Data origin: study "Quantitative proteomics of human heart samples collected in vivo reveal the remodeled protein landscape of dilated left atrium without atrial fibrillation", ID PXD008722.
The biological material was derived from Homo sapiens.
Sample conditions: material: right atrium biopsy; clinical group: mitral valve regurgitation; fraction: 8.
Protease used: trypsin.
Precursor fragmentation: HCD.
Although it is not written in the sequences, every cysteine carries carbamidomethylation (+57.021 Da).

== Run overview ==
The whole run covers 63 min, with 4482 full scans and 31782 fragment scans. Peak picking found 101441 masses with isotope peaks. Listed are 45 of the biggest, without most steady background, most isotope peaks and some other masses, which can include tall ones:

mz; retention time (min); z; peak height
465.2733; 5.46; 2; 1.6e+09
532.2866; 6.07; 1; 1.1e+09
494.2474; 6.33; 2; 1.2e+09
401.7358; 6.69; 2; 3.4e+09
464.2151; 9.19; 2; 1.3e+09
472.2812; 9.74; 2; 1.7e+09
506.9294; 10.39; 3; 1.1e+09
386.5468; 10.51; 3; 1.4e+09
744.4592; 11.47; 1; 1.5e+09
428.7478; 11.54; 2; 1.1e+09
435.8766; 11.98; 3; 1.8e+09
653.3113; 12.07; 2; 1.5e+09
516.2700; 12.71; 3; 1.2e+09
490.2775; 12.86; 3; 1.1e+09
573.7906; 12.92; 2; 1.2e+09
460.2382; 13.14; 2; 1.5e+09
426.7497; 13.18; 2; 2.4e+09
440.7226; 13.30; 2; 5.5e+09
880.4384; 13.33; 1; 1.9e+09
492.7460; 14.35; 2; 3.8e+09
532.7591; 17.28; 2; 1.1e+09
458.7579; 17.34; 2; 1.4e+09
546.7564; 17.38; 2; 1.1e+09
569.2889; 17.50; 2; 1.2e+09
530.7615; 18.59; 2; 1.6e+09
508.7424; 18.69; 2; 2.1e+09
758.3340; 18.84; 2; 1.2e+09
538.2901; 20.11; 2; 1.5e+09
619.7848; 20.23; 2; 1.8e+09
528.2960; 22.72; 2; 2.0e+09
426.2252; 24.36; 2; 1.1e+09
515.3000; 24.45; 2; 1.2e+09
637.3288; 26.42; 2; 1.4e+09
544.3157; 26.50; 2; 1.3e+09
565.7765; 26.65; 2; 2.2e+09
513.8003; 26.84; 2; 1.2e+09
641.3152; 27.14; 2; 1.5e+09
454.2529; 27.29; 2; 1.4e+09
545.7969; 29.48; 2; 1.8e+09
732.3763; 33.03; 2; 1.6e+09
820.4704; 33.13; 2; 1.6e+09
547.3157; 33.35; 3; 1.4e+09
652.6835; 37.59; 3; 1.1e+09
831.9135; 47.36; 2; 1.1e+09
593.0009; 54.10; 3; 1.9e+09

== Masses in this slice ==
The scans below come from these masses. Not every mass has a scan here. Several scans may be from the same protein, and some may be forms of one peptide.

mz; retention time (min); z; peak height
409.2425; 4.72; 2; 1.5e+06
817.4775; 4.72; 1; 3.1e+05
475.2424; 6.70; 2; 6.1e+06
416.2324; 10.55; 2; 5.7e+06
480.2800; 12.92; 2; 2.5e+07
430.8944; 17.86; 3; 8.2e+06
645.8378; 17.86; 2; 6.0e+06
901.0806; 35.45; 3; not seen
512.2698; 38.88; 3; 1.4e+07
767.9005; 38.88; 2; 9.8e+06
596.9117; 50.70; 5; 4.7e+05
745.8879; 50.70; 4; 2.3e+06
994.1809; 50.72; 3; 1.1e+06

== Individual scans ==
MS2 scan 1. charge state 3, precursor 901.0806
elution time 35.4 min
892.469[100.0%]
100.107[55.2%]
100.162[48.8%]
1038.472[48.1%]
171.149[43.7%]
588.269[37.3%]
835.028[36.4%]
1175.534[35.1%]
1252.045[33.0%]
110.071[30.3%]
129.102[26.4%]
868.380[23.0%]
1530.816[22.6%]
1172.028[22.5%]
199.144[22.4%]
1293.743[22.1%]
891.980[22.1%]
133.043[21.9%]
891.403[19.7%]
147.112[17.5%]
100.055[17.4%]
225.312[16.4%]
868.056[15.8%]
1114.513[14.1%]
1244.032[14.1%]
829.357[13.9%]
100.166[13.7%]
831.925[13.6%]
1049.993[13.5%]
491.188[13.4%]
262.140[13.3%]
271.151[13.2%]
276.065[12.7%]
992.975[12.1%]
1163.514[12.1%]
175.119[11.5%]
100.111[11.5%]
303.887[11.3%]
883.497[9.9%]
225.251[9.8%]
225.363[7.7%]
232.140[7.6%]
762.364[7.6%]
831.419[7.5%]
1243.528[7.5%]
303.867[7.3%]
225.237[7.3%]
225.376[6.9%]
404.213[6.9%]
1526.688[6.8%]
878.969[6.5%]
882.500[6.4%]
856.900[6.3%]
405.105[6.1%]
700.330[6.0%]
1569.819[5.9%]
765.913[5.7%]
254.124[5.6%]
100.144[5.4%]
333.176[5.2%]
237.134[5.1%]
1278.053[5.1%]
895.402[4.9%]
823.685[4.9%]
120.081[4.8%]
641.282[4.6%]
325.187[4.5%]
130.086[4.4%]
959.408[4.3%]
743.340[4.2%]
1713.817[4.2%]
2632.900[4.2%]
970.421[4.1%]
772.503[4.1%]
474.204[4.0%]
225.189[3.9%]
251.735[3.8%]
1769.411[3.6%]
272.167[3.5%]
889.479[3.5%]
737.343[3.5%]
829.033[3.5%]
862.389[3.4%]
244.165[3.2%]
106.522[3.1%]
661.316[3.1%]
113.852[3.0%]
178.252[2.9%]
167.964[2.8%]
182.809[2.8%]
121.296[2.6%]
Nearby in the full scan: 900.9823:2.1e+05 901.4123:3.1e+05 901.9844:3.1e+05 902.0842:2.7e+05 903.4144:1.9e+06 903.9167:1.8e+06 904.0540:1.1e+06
Peptide call: VVCDENGSKGYAFVHFETQEAADK
P(correct): 0.99
Protein: Polyadenylate-binding protein 4 (PABPC4, Q13310)
Matched peaks:
* 147.112 = y1+
* 262.140 = y2+
* 333.176 = y3+
* 404.213 = y4+
* 661.316 = y6+
* 762.364 = y7+
* 891.403 = y8+
* 1038.472 = y9+
* 1175.534 = y10+
* 588.269 = y10++
* 856.900 = y15++
* 992.975 = y18++
* 1049.993 = y19++
* 1114.513 = y20++
* 1172.028 = y21++
* 1252.045 = y22++
* 835.028 = y22+++
* 868.056 = y23+++
* 199.144 = b2+
* 474.204 = b4+
* 1526.688 = b14+
* 1278.053 = b23++
* 129.102 = y1-H2O+
* 130.086 = y1-NH3+
* 1163.514 = y21-NH3++
* 1243.528 = y22-NH3++
* 171.149 = a2+
* 895.402 = parent-NH3+++
* 405.105 = int. CDE
* 110.071 = immonium H
* 120.081 = immonium F
* 133.043 = immonium C(cam)
* 1244.032 = y22-NH3++ iso1

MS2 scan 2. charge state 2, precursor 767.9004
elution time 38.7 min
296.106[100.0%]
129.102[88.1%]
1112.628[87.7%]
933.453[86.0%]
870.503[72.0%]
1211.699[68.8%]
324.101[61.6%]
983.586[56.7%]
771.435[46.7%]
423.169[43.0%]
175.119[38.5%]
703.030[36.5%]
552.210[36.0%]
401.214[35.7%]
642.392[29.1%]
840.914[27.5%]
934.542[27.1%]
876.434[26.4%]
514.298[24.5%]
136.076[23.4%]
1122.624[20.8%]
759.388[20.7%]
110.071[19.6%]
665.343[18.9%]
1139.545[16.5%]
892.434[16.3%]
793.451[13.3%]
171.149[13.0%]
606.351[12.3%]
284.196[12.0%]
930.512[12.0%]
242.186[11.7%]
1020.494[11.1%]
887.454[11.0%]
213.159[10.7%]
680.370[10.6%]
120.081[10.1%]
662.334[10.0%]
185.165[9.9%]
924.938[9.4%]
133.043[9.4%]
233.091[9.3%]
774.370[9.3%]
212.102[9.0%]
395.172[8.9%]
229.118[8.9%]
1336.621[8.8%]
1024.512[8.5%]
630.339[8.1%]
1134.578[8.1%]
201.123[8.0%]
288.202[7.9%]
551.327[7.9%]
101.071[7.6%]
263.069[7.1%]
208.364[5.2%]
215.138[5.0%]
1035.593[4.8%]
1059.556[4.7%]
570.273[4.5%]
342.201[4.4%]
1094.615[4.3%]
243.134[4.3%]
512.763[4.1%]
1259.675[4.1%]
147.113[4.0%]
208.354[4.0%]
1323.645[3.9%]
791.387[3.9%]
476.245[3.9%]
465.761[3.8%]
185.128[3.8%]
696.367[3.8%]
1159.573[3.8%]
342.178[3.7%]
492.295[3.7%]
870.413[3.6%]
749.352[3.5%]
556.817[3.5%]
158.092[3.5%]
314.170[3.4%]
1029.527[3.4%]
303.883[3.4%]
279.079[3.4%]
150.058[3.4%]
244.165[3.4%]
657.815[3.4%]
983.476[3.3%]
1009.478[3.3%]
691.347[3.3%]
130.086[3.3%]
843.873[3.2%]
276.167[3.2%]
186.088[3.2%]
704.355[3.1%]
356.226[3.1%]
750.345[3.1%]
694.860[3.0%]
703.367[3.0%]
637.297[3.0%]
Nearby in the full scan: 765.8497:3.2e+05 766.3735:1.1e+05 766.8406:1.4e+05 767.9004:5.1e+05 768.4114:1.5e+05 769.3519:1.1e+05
Peptide call: CYVEIVEKLPER
P(correct): 0.99
Protein: Inactive ADP-ribosyltransferase ARH2 (ADPRHL1, Q8NDY3)
Matched peaks:
* 175.119 = y1+
* 401.214 = y3+
* 514.298 = y4+
* 642.392 = y5+
* 771.435 = y6+
* 870.503 = y7+
* 983.586 = y8+
* 492.295 = y8++
* 1112.628 = y9+
* 556.817 = y9++
* 1211.699 = y10+
* 606.351 = y10++
* 324.101 = b2+
* 423.169 = b3+
* 552.210 = b4+
* 1134.578 = b9+
* 158.092 = y1-NH3+
* 1094.615 = y9-H2O+
* 133.043 = a1+
* 296.106 = a2+
* 395.172 = a3+
* 759.388 = parent-NH3++
* 185.165 = int. IV-CO
* 201.123 = int. VE-CO
* 213.159 = int. IV
* 215.138 = int. EI-CO
* 229.118 = int. VE
* 242.186 = int. KL
* 243.134 = int. EI
* 342.201 = int. VEI
* 136.076 = immonium Y

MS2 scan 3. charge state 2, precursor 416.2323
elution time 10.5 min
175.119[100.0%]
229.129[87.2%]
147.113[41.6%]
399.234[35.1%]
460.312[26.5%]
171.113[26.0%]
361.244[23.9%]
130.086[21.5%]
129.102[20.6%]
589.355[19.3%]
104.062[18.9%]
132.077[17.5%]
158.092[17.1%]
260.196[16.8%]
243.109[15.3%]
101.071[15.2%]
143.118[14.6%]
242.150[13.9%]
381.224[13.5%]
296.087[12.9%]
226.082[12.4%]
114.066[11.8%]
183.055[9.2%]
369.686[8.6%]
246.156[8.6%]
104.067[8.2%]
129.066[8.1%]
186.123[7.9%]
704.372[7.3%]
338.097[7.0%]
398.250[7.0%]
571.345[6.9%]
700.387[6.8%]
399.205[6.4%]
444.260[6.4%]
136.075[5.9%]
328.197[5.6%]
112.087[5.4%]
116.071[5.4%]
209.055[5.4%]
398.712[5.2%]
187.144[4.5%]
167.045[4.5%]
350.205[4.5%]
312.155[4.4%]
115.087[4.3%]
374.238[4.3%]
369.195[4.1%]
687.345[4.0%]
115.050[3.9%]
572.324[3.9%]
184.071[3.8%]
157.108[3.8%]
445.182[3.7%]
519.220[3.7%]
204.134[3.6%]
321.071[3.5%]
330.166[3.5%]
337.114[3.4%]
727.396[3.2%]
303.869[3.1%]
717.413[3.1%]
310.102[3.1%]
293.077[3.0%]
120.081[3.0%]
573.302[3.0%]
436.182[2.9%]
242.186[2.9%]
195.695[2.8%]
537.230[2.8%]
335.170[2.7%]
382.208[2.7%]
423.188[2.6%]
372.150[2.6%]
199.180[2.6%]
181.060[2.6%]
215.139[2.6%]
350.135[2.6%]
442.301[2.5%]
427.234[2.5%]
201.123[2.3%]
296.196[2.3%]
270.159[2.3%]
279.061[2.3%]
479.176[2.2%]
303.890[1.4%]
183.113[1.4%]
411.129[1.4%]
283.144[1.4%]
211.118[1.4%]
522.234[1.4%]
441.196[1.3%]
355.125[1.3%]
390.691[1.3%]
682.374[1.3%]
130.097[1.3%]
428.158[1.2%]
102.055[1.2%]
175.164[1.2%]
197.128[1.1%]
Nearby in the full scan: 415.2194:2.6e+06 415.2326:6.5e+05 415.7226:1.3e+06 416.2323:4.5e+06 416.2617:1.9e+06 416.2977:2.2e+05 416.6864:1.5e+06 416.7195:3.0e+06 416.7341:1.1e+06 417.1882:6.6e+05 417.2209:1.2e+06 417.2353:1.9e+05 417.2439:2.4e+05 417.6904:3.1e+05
Peptide call: NQEVTIK
P(correct): 0.99
Protein: Protein CASP (CUX1, Q13948)
Matched peaks:
* 147.113 = y1+
* 260.196 = y2+
* 361.244 = y3+
* 460.312 = y4+
* 589.355 = y5+
* 717.413 = y6+
* 243.109 = b2+
* 372.150 = b3+
* 129.102 = y1-H2O+
* 130.086 = y1-NH3+
* 242.186 = y2-H2O+
* 442.301 = y4-H2O+
* 571.345 = y5-H2O+
* 572.324 = y5-NH3+
* 700.387 = y6-NH3+
* 350.205 = y6-H2O++
* 226.082 = b2-NH3+
* 355.125 = b3-NH3+
* 312.155 = int. EVT-H2O
* 330.166 = int. EVT
* 101.071 = immonium Q
* 102.055 = immonium E

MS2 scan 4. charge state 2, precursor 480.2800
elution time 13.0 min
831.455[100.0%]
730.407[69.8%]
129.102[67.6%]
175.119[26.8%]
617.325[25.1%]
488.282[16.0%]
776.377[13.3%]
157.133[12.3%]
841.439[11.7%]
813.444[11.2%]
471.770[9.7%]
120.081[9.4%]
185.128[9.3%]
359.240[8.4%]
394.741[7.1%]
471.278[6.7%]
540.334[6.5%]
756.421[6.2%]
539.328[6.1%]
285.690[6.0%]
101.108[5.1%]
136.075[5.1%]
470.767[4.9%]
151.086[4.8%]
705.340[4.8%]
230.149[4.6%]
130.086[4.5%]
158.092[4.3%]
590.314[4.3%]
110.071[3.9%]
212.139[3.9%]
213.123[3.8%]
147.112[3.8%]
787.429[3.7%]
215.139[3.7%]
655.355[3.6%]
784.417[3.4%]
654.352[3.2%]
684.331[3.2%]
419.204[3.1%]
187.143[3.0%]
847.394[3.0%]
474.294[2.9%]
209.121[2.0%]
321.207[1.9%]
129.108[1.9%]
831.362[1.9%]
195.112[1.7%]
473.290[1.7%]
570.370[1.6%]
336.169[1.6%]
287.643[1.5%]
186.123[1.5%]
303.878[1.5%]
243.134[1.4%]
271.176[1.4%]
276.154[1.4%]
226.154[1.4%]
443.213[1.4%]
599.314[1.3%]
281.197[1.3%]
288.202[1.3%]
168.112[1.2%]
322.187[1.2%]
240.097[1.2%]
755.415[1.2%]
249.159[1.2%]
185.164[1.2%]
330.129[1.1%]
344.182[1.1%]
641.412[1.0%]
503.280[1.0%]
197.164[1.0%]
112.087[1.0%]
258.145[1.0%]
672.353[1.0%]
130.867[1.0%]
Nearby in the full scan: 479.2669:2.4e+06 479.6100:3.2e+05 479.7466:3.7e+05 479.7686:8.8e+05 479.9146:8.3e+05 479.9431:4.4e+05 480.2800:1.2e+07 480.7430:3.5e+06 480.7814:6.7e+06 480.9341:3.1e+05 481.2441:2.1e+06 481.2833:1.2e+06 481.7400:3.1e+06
Peptide call: KTLEEAIR
P(correct): 0.99
Protein: Annexin A11 (ANXA11, P50995)
Matched peaks:
* 175.119 = y1+
* 288.202 = y2+
* 359.240 = y3+
* 488.282 = y4+
* 617.325 = y5+
* 730.407 = y6+
* 831.455 = y7+
* 230.149 = b2+
* 672.353 = b6+
* 158.092 = y1-NH3+
* 271.176 = y2-NH3+
* 599.314 = y5-H2O+
* 813.444 = y7-H2O+
* 212.139 = b2-H2O+
* 213.123 = b2-NH3+
* 101.108 = a1+
* 471.278 = parent-H2O++
* 471.770 = parent-NH3++
* 157.133 = int. AI-CO
* 185.128 = int. AI
* 187.143 = int. TL-CO
* 215.139 = int. TL
* 243.134 = int. LE
* 330.129 = int. EEA
* 344.182 = int. TLE
* 443.213 = int. LEEA
* 112.087 = immonium R-NH3

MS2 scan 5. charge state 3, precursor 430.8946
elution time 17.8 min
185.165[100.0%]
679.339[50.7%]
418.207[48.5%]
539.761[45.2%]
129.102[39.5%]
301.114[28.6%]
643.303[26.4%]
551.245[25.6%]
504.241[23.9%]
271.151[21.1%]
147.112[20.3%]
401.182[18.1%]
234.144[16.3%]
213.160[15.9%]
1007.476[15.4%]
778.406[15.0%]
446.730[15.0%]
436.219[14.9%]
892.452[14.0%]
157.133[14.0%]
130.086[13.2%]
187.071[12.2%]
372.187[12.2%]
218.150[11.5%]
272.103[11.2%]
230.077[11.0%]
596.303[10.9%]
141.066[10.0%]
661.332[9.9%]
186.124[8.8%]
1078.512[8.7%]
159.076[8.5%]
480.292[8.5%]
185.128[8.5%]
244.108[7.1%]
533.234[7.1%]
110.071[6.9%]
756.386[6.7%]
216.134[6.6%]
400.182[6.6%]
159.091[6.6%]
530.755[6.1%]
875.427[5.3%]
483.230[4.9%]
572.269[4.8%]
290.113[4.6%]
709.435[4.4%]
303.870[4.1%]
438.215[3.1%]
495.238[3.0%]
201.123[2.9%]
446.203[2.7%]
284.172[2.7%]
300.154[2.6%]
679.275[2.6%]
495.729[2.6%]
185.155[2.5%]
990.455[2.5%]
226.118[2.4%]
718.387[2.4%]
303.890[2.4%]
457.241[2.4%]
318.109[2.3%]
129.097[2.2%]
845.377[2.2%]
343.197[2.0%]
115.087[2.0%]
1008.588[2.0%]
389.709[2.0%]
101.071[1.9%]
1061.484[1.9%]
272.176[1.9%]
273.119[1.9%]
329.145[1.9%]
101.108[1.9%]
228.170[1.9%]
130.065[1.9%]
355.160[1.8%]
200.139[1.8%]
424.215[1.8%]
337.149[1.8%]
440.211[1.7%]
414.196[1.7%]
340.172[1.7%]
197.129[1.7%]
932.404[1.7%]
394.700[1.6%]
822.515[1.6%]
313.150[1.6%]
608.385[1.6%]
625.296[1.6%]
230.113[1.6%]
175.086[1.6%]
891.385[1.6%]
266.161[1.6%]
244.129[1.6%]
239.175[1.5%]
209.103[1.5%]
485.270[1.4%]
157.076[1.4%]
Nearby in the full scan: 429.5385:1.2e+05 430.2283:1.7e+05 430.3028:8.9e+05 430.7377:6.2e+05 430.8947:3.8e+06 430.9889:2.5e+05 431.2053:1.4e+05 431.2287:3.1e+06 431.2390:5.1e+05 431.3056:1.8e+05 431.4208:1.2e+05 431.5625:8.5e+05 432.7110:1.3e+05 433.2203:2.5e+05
Peptide call: VIADNVKDW(ox)SK
P(correct): 0.90
Protein: Triosephosphate isomerase (TPI1, P60174)
Matched peaks:
* 147.112 = y1+
* 234.144 = y2+
* 436.219 = y3+
* 551.245 = y4+
* 679.339 = y5+
* 340.172 = y5++
* 778.406 = y6+
* 389.709 = y6++
* 892.452 = y7+
* 446.730 = y7++
* 1007.476 = y8+
* 504.241 = y8++
* 1078.512 = y9+
* 539.761 = y9++
* 596.303 = y10++
* 213.160 = b2+
* 129.102 = y1-H2O+
* 130.086 = y1-NH3+
* 216.134 = y2-H2O+
* 418.207 = y3-H2O+
* 533.234 = y4-H2O+
* 661.332 = y5-H2O+
* 875.427 = y7-NH3+
* 438.215 = y7-NH3++
* 990.455 = y8-NH3+
* 495.238 = y8-H2O++
* 495.729 = y8-NH3++
* 1061.484 = y9-NH3+
* 530.755 = y9-H2O++
* 185.165 = a2+
* 157.133 = int. IA-CO
* 159.076 = int. AD-CO
* 185.128 = int. IA
* 187.071 = int. AD
* 228.170 = int. VK
* 230.077 = int. DN
* 244.129 = int. KD
* 272.103 = int. W(ox)S-H2O
* 290.113 = int. W(ox)S
* 300.154 = int. IAD
* 301.114 = int. ADN
* 318.109 = int. DW(ox)
* 329.145 = int. DNV
* 343.197 = int. VKD
* 400.182 = int. ADNV
* 414.196 = int. IADN
* 446.203 = int. KDW(ox)
* 457.241 = int. DNVK
* 101.108 = immonium K
* 159.091 = immonium W

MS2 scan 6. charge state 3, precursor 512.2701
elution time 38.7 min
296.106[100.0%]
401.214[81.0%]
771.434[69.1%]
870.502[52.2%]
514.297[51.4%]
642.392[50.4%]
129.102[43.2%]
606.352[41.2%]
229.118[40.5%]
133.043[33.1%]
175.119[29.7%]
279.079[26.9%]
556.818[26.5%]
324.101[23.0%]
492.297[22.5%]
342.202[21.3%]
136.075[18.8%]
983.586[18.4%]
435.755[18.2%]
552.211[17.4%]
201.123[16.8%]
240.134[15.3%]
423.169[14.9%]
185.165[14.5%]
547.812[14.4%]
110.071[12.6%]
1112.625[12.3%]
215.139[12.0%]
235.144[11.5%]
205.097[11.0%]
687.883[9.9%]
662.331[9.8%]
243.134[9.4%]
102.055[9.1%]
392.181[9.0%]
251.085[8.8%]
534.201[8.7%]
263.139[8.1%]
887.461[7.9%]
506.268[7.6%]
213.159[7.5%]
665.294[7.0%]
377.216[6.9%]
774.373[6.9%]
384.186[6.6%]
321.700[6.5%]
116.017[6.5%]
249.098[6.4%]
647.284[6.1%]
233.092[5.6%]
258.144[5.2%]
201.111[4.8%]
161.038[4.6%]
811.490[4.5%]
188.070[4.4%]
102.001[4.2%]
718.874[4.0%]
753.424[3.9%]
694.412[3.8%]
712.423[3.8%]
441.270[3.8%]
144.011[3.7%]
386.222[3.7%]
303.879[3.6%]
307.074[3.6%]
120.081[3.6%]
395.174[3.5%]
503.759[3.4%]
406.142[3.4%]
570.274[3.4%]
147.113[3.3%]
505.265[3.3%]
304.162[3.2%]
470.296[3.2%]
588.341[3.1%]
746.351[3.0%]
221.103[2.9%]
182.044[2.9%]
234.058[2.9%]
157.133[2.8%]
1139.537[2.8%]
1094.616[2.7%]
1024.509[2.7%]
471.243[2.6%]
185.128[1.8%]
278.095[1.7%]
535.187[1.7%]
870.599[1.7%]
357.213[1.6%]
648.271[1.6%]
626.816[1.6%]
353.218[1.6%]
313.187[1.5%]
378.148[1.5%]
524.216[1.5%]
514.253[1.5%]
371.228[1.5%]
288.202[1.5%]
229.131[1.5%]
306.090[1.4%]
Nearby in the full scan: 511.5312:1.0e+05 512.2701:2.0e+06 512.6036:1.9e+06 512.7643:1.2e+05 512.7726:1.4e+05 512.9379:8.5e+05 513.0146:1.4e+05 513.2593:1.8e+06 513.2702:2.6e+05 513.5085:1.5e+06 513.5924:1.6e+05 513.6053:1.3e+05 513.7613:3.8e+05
Same neutral mass as scan 2, in a different charge state and at about the same time. Shared peaks include that scan's y5+, y6+, y7+, y8+, y8++, y9+, y9++ and y10++.
Peptide call: CYVEIVEKLPER
P(correct): 0.99
Protein: Inactive ADP-ribosyltransferase ARH2 (ADPRHL1, Q8NDY3)
Matched peaks:
* 175.119 = y1+
* 304.162 = y2+
* 401.214 = y3+
* 201.111 = y3++
* 514.297 = y4+
* 642.392 = y5+
* 321.700 = y5++
* 771.434 = y6+
* 386.222 = y6++
* 870.502 = y7+
* 435.755 = y7++
* 983.586 = y8+
* 492.297 = y8++
* 1112.625 = y9+
* 556.818 = y9++
* 606.352 = y10++
* 687.883 = y11++
* 324.101 = b2+
* 423.169 = b3+
* 552.211 = b4+
* 665.294 = b5+
* 384.186 = y3-NH3+
* 313.187 = y5-NH3++
* 753.424 = y6-H2O+
* 377.216 = y6-H2O++
* 1094.616 = y9-H2O+
* 547.812 = y9-H2O++
* 306.090 = b2-H2O+
* 534.201 = b4-H2O+
* 647.284 = b5-H2O+
* 746.351 = b6-H2O+
* 133.043 = a1+
* 296.106 = a2+
* 395.174 = a3+
* 524.216 = a4+
* 506.268 = parent-H2O+++
* 185.165 = int. IV-CO
* 201.123 = int. VE-CO
* 213.159 = int. IV
* 215.139 = int. EI-CO
* 229.118 = int. VE
* 235.144 = int. YV-CO
* 240.134 = int. EK-H2O
* 243.134 = int. EI
* 258.144 = int. EK
* 263.139 = int. YV
* 342.202 = int. VEI
* 353.218 = int. EKL-H2O
* 357.213 = int. VEK
* 371.228 = int. EKL
* 392.181 = int. YVE
* 441.270 = int. VEIV
* 470.296 = int. IVEK
* 471.243 = int. EIVE
* 505.265 = int. YVEI
* 102.055 = immonium E
* 136.075 = immonium Y

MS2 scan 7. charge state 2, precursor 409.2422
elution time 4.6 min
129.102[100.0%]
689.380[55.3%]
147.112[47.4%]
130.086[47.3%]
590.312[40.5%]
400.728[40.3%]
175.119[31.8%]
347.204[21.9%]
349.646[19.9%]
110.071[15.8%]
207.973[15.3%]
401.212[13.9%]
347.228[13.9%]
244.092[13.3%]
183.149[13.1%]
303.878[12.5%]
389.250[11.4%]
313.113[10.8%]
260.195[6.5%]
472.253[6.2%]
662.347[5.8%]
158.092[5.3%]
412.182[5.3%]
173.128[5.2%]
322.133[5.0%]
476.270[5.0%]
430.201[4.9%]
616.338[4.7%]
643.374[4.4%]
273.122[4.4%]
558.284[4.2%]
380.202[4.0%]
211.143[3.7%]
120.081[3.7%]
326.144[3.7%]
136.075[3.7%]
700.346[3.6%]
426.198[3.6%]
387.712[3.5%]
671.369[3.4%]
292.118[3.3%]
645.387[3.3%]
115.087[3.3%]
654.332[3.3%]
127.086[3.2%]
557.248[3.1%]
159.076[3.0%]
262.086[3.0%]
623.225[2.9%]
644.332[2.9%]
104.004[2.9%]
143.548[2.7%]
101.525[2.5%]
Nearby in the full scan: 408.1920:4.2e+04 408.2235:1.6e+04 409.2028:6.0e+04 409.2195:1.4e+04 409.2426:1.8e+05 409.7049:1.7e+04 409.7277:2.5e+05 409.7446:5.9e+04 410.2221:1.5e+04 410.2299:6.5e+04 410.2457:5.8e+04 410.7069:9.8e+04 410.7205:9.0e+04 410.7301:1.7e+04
Peptide call: KVNESIK
P(correct): 0.99
Protein: Putative BCoR-like protein 2 (BCORP1, Q8N888) (or a close relative)
Matched peaks:
* 147.112 = y1+
* 260.195 = y2+
* 347.228 = y3+
* 476.270 = y4+
* 590.312 = y5+
* 689.380 = y6+
* 558.284 = b5+
* 671.369 = b6+
* 129.102 = y1-H2O+
* 130.086 = y1-NH3+
* 211.143 = b2-NH3+
* 643.374 = a6+
* 400.728 = parent-NH3++
* 244.092 = int. NE

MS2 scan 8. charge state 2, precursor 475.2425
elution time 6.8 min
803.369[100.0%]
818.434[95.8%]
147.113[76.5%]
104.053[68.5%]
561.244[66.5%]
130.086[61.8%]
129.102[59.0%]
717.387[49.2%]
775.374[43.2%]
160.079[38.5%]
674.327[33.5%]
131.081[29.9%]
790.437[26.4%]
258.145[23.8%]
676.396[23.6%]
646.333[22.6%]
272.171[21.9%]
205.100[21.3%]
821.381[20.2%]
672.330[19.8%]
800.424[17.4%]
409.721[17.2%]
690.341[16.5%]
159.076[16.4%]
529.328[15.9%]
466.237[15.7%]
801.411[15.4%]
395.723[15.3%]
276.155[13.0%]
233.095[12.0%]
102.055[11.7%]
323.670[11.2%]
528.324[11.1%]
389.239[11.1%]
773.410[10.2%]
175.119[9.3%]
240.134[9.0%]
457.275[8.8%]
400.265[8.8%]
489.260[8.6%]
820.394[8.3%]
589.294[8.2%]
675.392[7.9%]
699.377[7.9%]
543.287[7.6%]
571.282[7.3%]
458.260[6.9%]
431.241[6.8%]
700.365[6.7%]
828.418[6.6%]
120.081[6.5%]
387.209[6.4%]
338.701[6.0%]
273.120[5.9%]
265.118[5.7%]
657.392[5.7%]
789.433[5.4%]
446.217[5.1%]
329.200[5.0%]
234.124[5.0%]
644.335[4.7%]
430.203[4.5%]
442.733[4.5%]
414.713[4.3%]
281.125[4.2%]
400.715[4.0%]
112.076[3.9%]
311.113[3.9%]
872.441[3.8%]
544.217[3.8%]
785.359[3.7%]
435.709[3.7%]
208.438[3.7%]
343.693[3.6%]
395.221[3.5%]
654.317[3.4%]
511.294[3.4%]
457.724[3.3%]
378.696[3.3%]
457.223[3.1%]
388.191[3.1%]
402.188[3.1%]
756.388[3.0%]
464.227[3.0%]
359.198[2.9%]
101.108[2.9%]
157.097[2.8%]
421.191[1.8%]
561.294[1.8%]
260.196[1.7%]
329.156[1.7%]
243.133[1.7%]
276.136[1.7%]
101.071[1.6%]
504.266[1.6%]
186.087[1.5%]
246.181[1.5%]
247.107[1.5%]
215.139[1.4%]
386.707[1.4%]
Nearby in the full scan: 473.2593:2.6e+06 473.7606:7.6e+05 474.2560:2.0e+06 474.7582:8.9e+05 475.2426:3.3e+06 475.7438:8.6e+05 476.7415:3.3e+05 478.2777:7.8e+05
Peptide call: MTGRDIEK
P(correct): 0.99
Protein: Annexin A11 (ANXA11, P50995)
Matched peaks:
* 147.113 = y1+
* 276.155 = y2+
* 389.239 = y3+
* 504.266 = y4+
* 717.387 = y6+
* 359.198 = y6++
* 818.434 = y7+
* 409.721 = y7++
* 233.095 = b2+
* 446.217 = b4+
* 561.244 = b5+
* 281.125 = b5++
* 674.327 = b6+
* 803.369 = b7+
* 402.188 = b7++
* 129.102 = y1-H2O+
* 130.086 = y1-NH3+
* 258.145 = y2-H2O+
* 699.377 = y6-H2O+
* 700.365 = y6-NH3+
* 800.424 = y7-H2O+
* 801.411 = y7-NH3+
* 400.715 = y7-H2O++
* 544.217 = b5-NH3+
* 329.156 = b6-NH3++
* 785.359 = b7-H2O+
* 205.100 = a2+
* 646.333 = a6+
* 775.374 = a7+
* 466.237 = parent-H2O++
* 215.139 = int. IE-CO
* 243.133 = int. IE
* 430.203 = int. TGRD
* 101.108 = immonium K
* 102.055 = immonium E
* 104.053 = immonium M
Further peaks fit a co-eluting peptide: SANFQKPR/2 at m/z 474.26, with b2+ 159.076, y1+ 175.119, y2+ 272.171, b3+ 273.120, y3+ 400.265, y4+ 528.324, y5+ 675.392, y6+ 789.433

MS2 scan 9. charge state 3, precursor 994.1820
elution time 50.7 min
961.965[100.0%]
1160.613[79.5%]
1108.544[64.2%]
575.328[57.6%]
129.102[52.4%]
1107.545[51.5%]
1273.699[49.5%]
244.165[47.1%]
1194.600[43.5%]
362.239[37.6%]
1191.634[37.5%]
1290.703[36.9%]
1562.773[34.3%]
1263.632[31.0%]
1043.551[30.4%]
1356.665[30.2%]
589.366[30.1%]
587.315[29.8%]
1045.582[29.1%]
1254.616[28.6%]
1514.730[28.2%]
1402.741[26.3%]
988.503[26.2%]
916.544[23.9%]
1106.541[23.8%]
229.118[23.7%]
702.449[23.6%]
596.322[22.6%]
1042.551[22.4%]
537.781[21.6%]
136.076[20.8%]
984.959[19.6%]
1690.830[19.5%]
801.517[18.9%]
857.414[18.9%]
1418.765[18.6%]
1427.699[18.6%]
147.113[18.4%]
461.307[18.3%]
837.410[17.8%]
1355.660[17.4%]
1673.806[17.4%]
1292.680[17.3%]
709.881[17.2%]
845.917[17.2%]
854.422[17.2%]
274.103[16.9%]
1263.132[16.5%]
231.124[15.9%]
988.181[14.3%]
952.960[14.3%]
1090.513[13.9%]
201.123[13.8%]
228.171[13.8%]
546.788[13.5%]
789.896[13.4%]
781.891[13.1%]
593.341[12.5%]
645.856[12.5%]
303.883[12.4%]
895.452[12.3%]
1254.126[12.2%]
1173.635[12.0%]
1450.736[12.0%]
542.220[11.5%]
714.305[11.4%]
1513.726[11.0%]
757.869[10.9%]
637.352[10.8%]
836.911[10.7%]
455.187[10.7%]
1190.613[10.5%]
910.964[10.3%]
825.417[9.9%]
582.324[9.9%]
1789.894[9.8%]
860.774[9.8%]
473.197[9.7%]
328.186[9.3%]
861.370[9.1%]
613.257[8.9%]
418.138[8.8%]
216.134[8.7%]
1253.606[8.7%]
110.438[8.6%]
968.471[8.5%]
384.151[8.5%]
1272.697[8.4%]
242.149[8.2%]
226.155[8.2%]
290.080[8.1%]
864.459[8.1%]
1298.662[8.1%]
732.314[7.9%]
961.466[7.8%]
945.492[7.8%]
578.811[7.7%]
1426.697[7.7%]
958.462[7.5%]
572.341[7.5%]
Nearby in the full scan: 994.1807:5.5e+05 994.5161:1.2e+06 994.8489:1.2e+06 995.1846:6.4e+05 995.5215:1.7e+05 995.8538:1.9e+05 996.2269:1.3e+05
Peptide call: EVVKHPSVESVVQCEIDEDVIQVSKK
P(correct): 0.99
Protein: Spermidine synthase (SRM, P19623)
Matched peaks:
* 147.113 = y1+
* 362.239 = y3+
* 461.307 = y4+
* 589.366 = y5+
* 702.449 = y6+
* 801.517 = y7+
* 916.544 = y8+
* 1045.582 = y9+
* 1160.613 = y10+
* 1273.699 = y11+
* 637.352 = y11++
* 1402.741 = y12+
* 1562.773 = y13+
* 781.891 = y13++
* 1690.830 = y14+
* 845.917 = y14++
* 1789.894 = y15+
* 895.452 = y15++
* 988.503 = y17++
* 1194.600 = y21++
* 1263.132 = y22++
* 229.118 = b2+
* 328.186 = b3+
* 593.341 = b5+
* 546.788 = b10++
* 1191.634 = b11+
* 596.322 = b11++
* 1290.703 = b12+
* 645.856 = b12++
* 1418.765 = b13+
* 709.881 = b13++
* 789.896 = b14++
* 854.422 = b15++
* 910.964 = b16++
* 968.471 = b17++
* 1090.513 = b19++
* 129.102 = y1-H2O+
* 572.341 = y5-NH3+
* 1673.806 = y14-NH3+
* 836.911 = y14-H2O++
* 837.410 = y14-NH3++
* 1254.126 = y22-H2O++
* 1254.616 = y22-NH3++
* 575.328 = b5-H2O+
* 537.781 = b10-H2O++
* 1173.635 = b11-H2O+
* 587.315 = b11-H2O++
* 1272.697 = b12-H2O+
* 201.123 = a2+
* 988.181 = parent-H2O+++
* 216.134 = int. SK
* 228.171 = int. VK
* 242.149 = int. IQ
* 290.080 = int. CE
* 418.138 = int. QCE
* 1263.632 = y22++ iso1

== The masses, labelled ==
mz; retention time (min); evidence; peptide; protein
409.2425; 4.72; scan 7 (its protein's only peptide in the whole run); KVNESIK; BCORP1 (or a close relative) (rests on one peptide)
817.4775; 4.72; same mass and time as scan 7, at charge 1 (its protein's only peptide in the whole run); KVNESIK; BCORP1 (or a close relative) (rests on one peptide)
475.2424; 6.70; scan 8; MTGRDIEK; ANXA11
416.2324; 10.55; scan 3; NQEVTIK; CUX1
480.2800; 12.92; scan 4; KTLEEAIR; ANXA11
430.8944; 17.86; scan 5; VIADNVKDW(ox)SK; TPI1
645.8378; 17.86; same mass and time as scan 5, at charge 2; VIADNVKDW(ox)SK; TPI1
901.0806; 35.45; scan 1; VVCDENGSKGYAFVHFETQEAADK; PABPC4
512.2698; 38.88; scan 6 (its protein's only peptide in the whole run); CYVEIVEKLPER; ADPRHL1 (rests on one peptide)
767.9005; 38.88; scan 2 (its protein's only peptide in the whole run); CYVEIVEKLPER; ADPRHL1 (rests on one peptide)
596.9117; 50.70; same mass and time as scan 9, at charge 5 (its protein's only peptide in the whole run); EVVKHPSVESVVQCEIDEDVIQVSKK; SRM (rests on one peptide)
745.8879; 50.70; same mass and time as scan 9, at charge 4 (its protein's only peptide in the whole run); EVVKHPSVESVVQCEIDEDVIQVSKK; SRM (rests on one peptide)
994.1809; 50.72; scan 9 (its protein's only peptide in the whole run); EVVKHPSVESVVQCEIDEDVIQVSKK; SRM (rests on one peptide)

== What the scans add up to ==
- Scans 4 and 8: 2 peptides of Annexin A11 (ANXA11, P50995). These scans cover residues 320-327 and 401-408 of its 505 residues.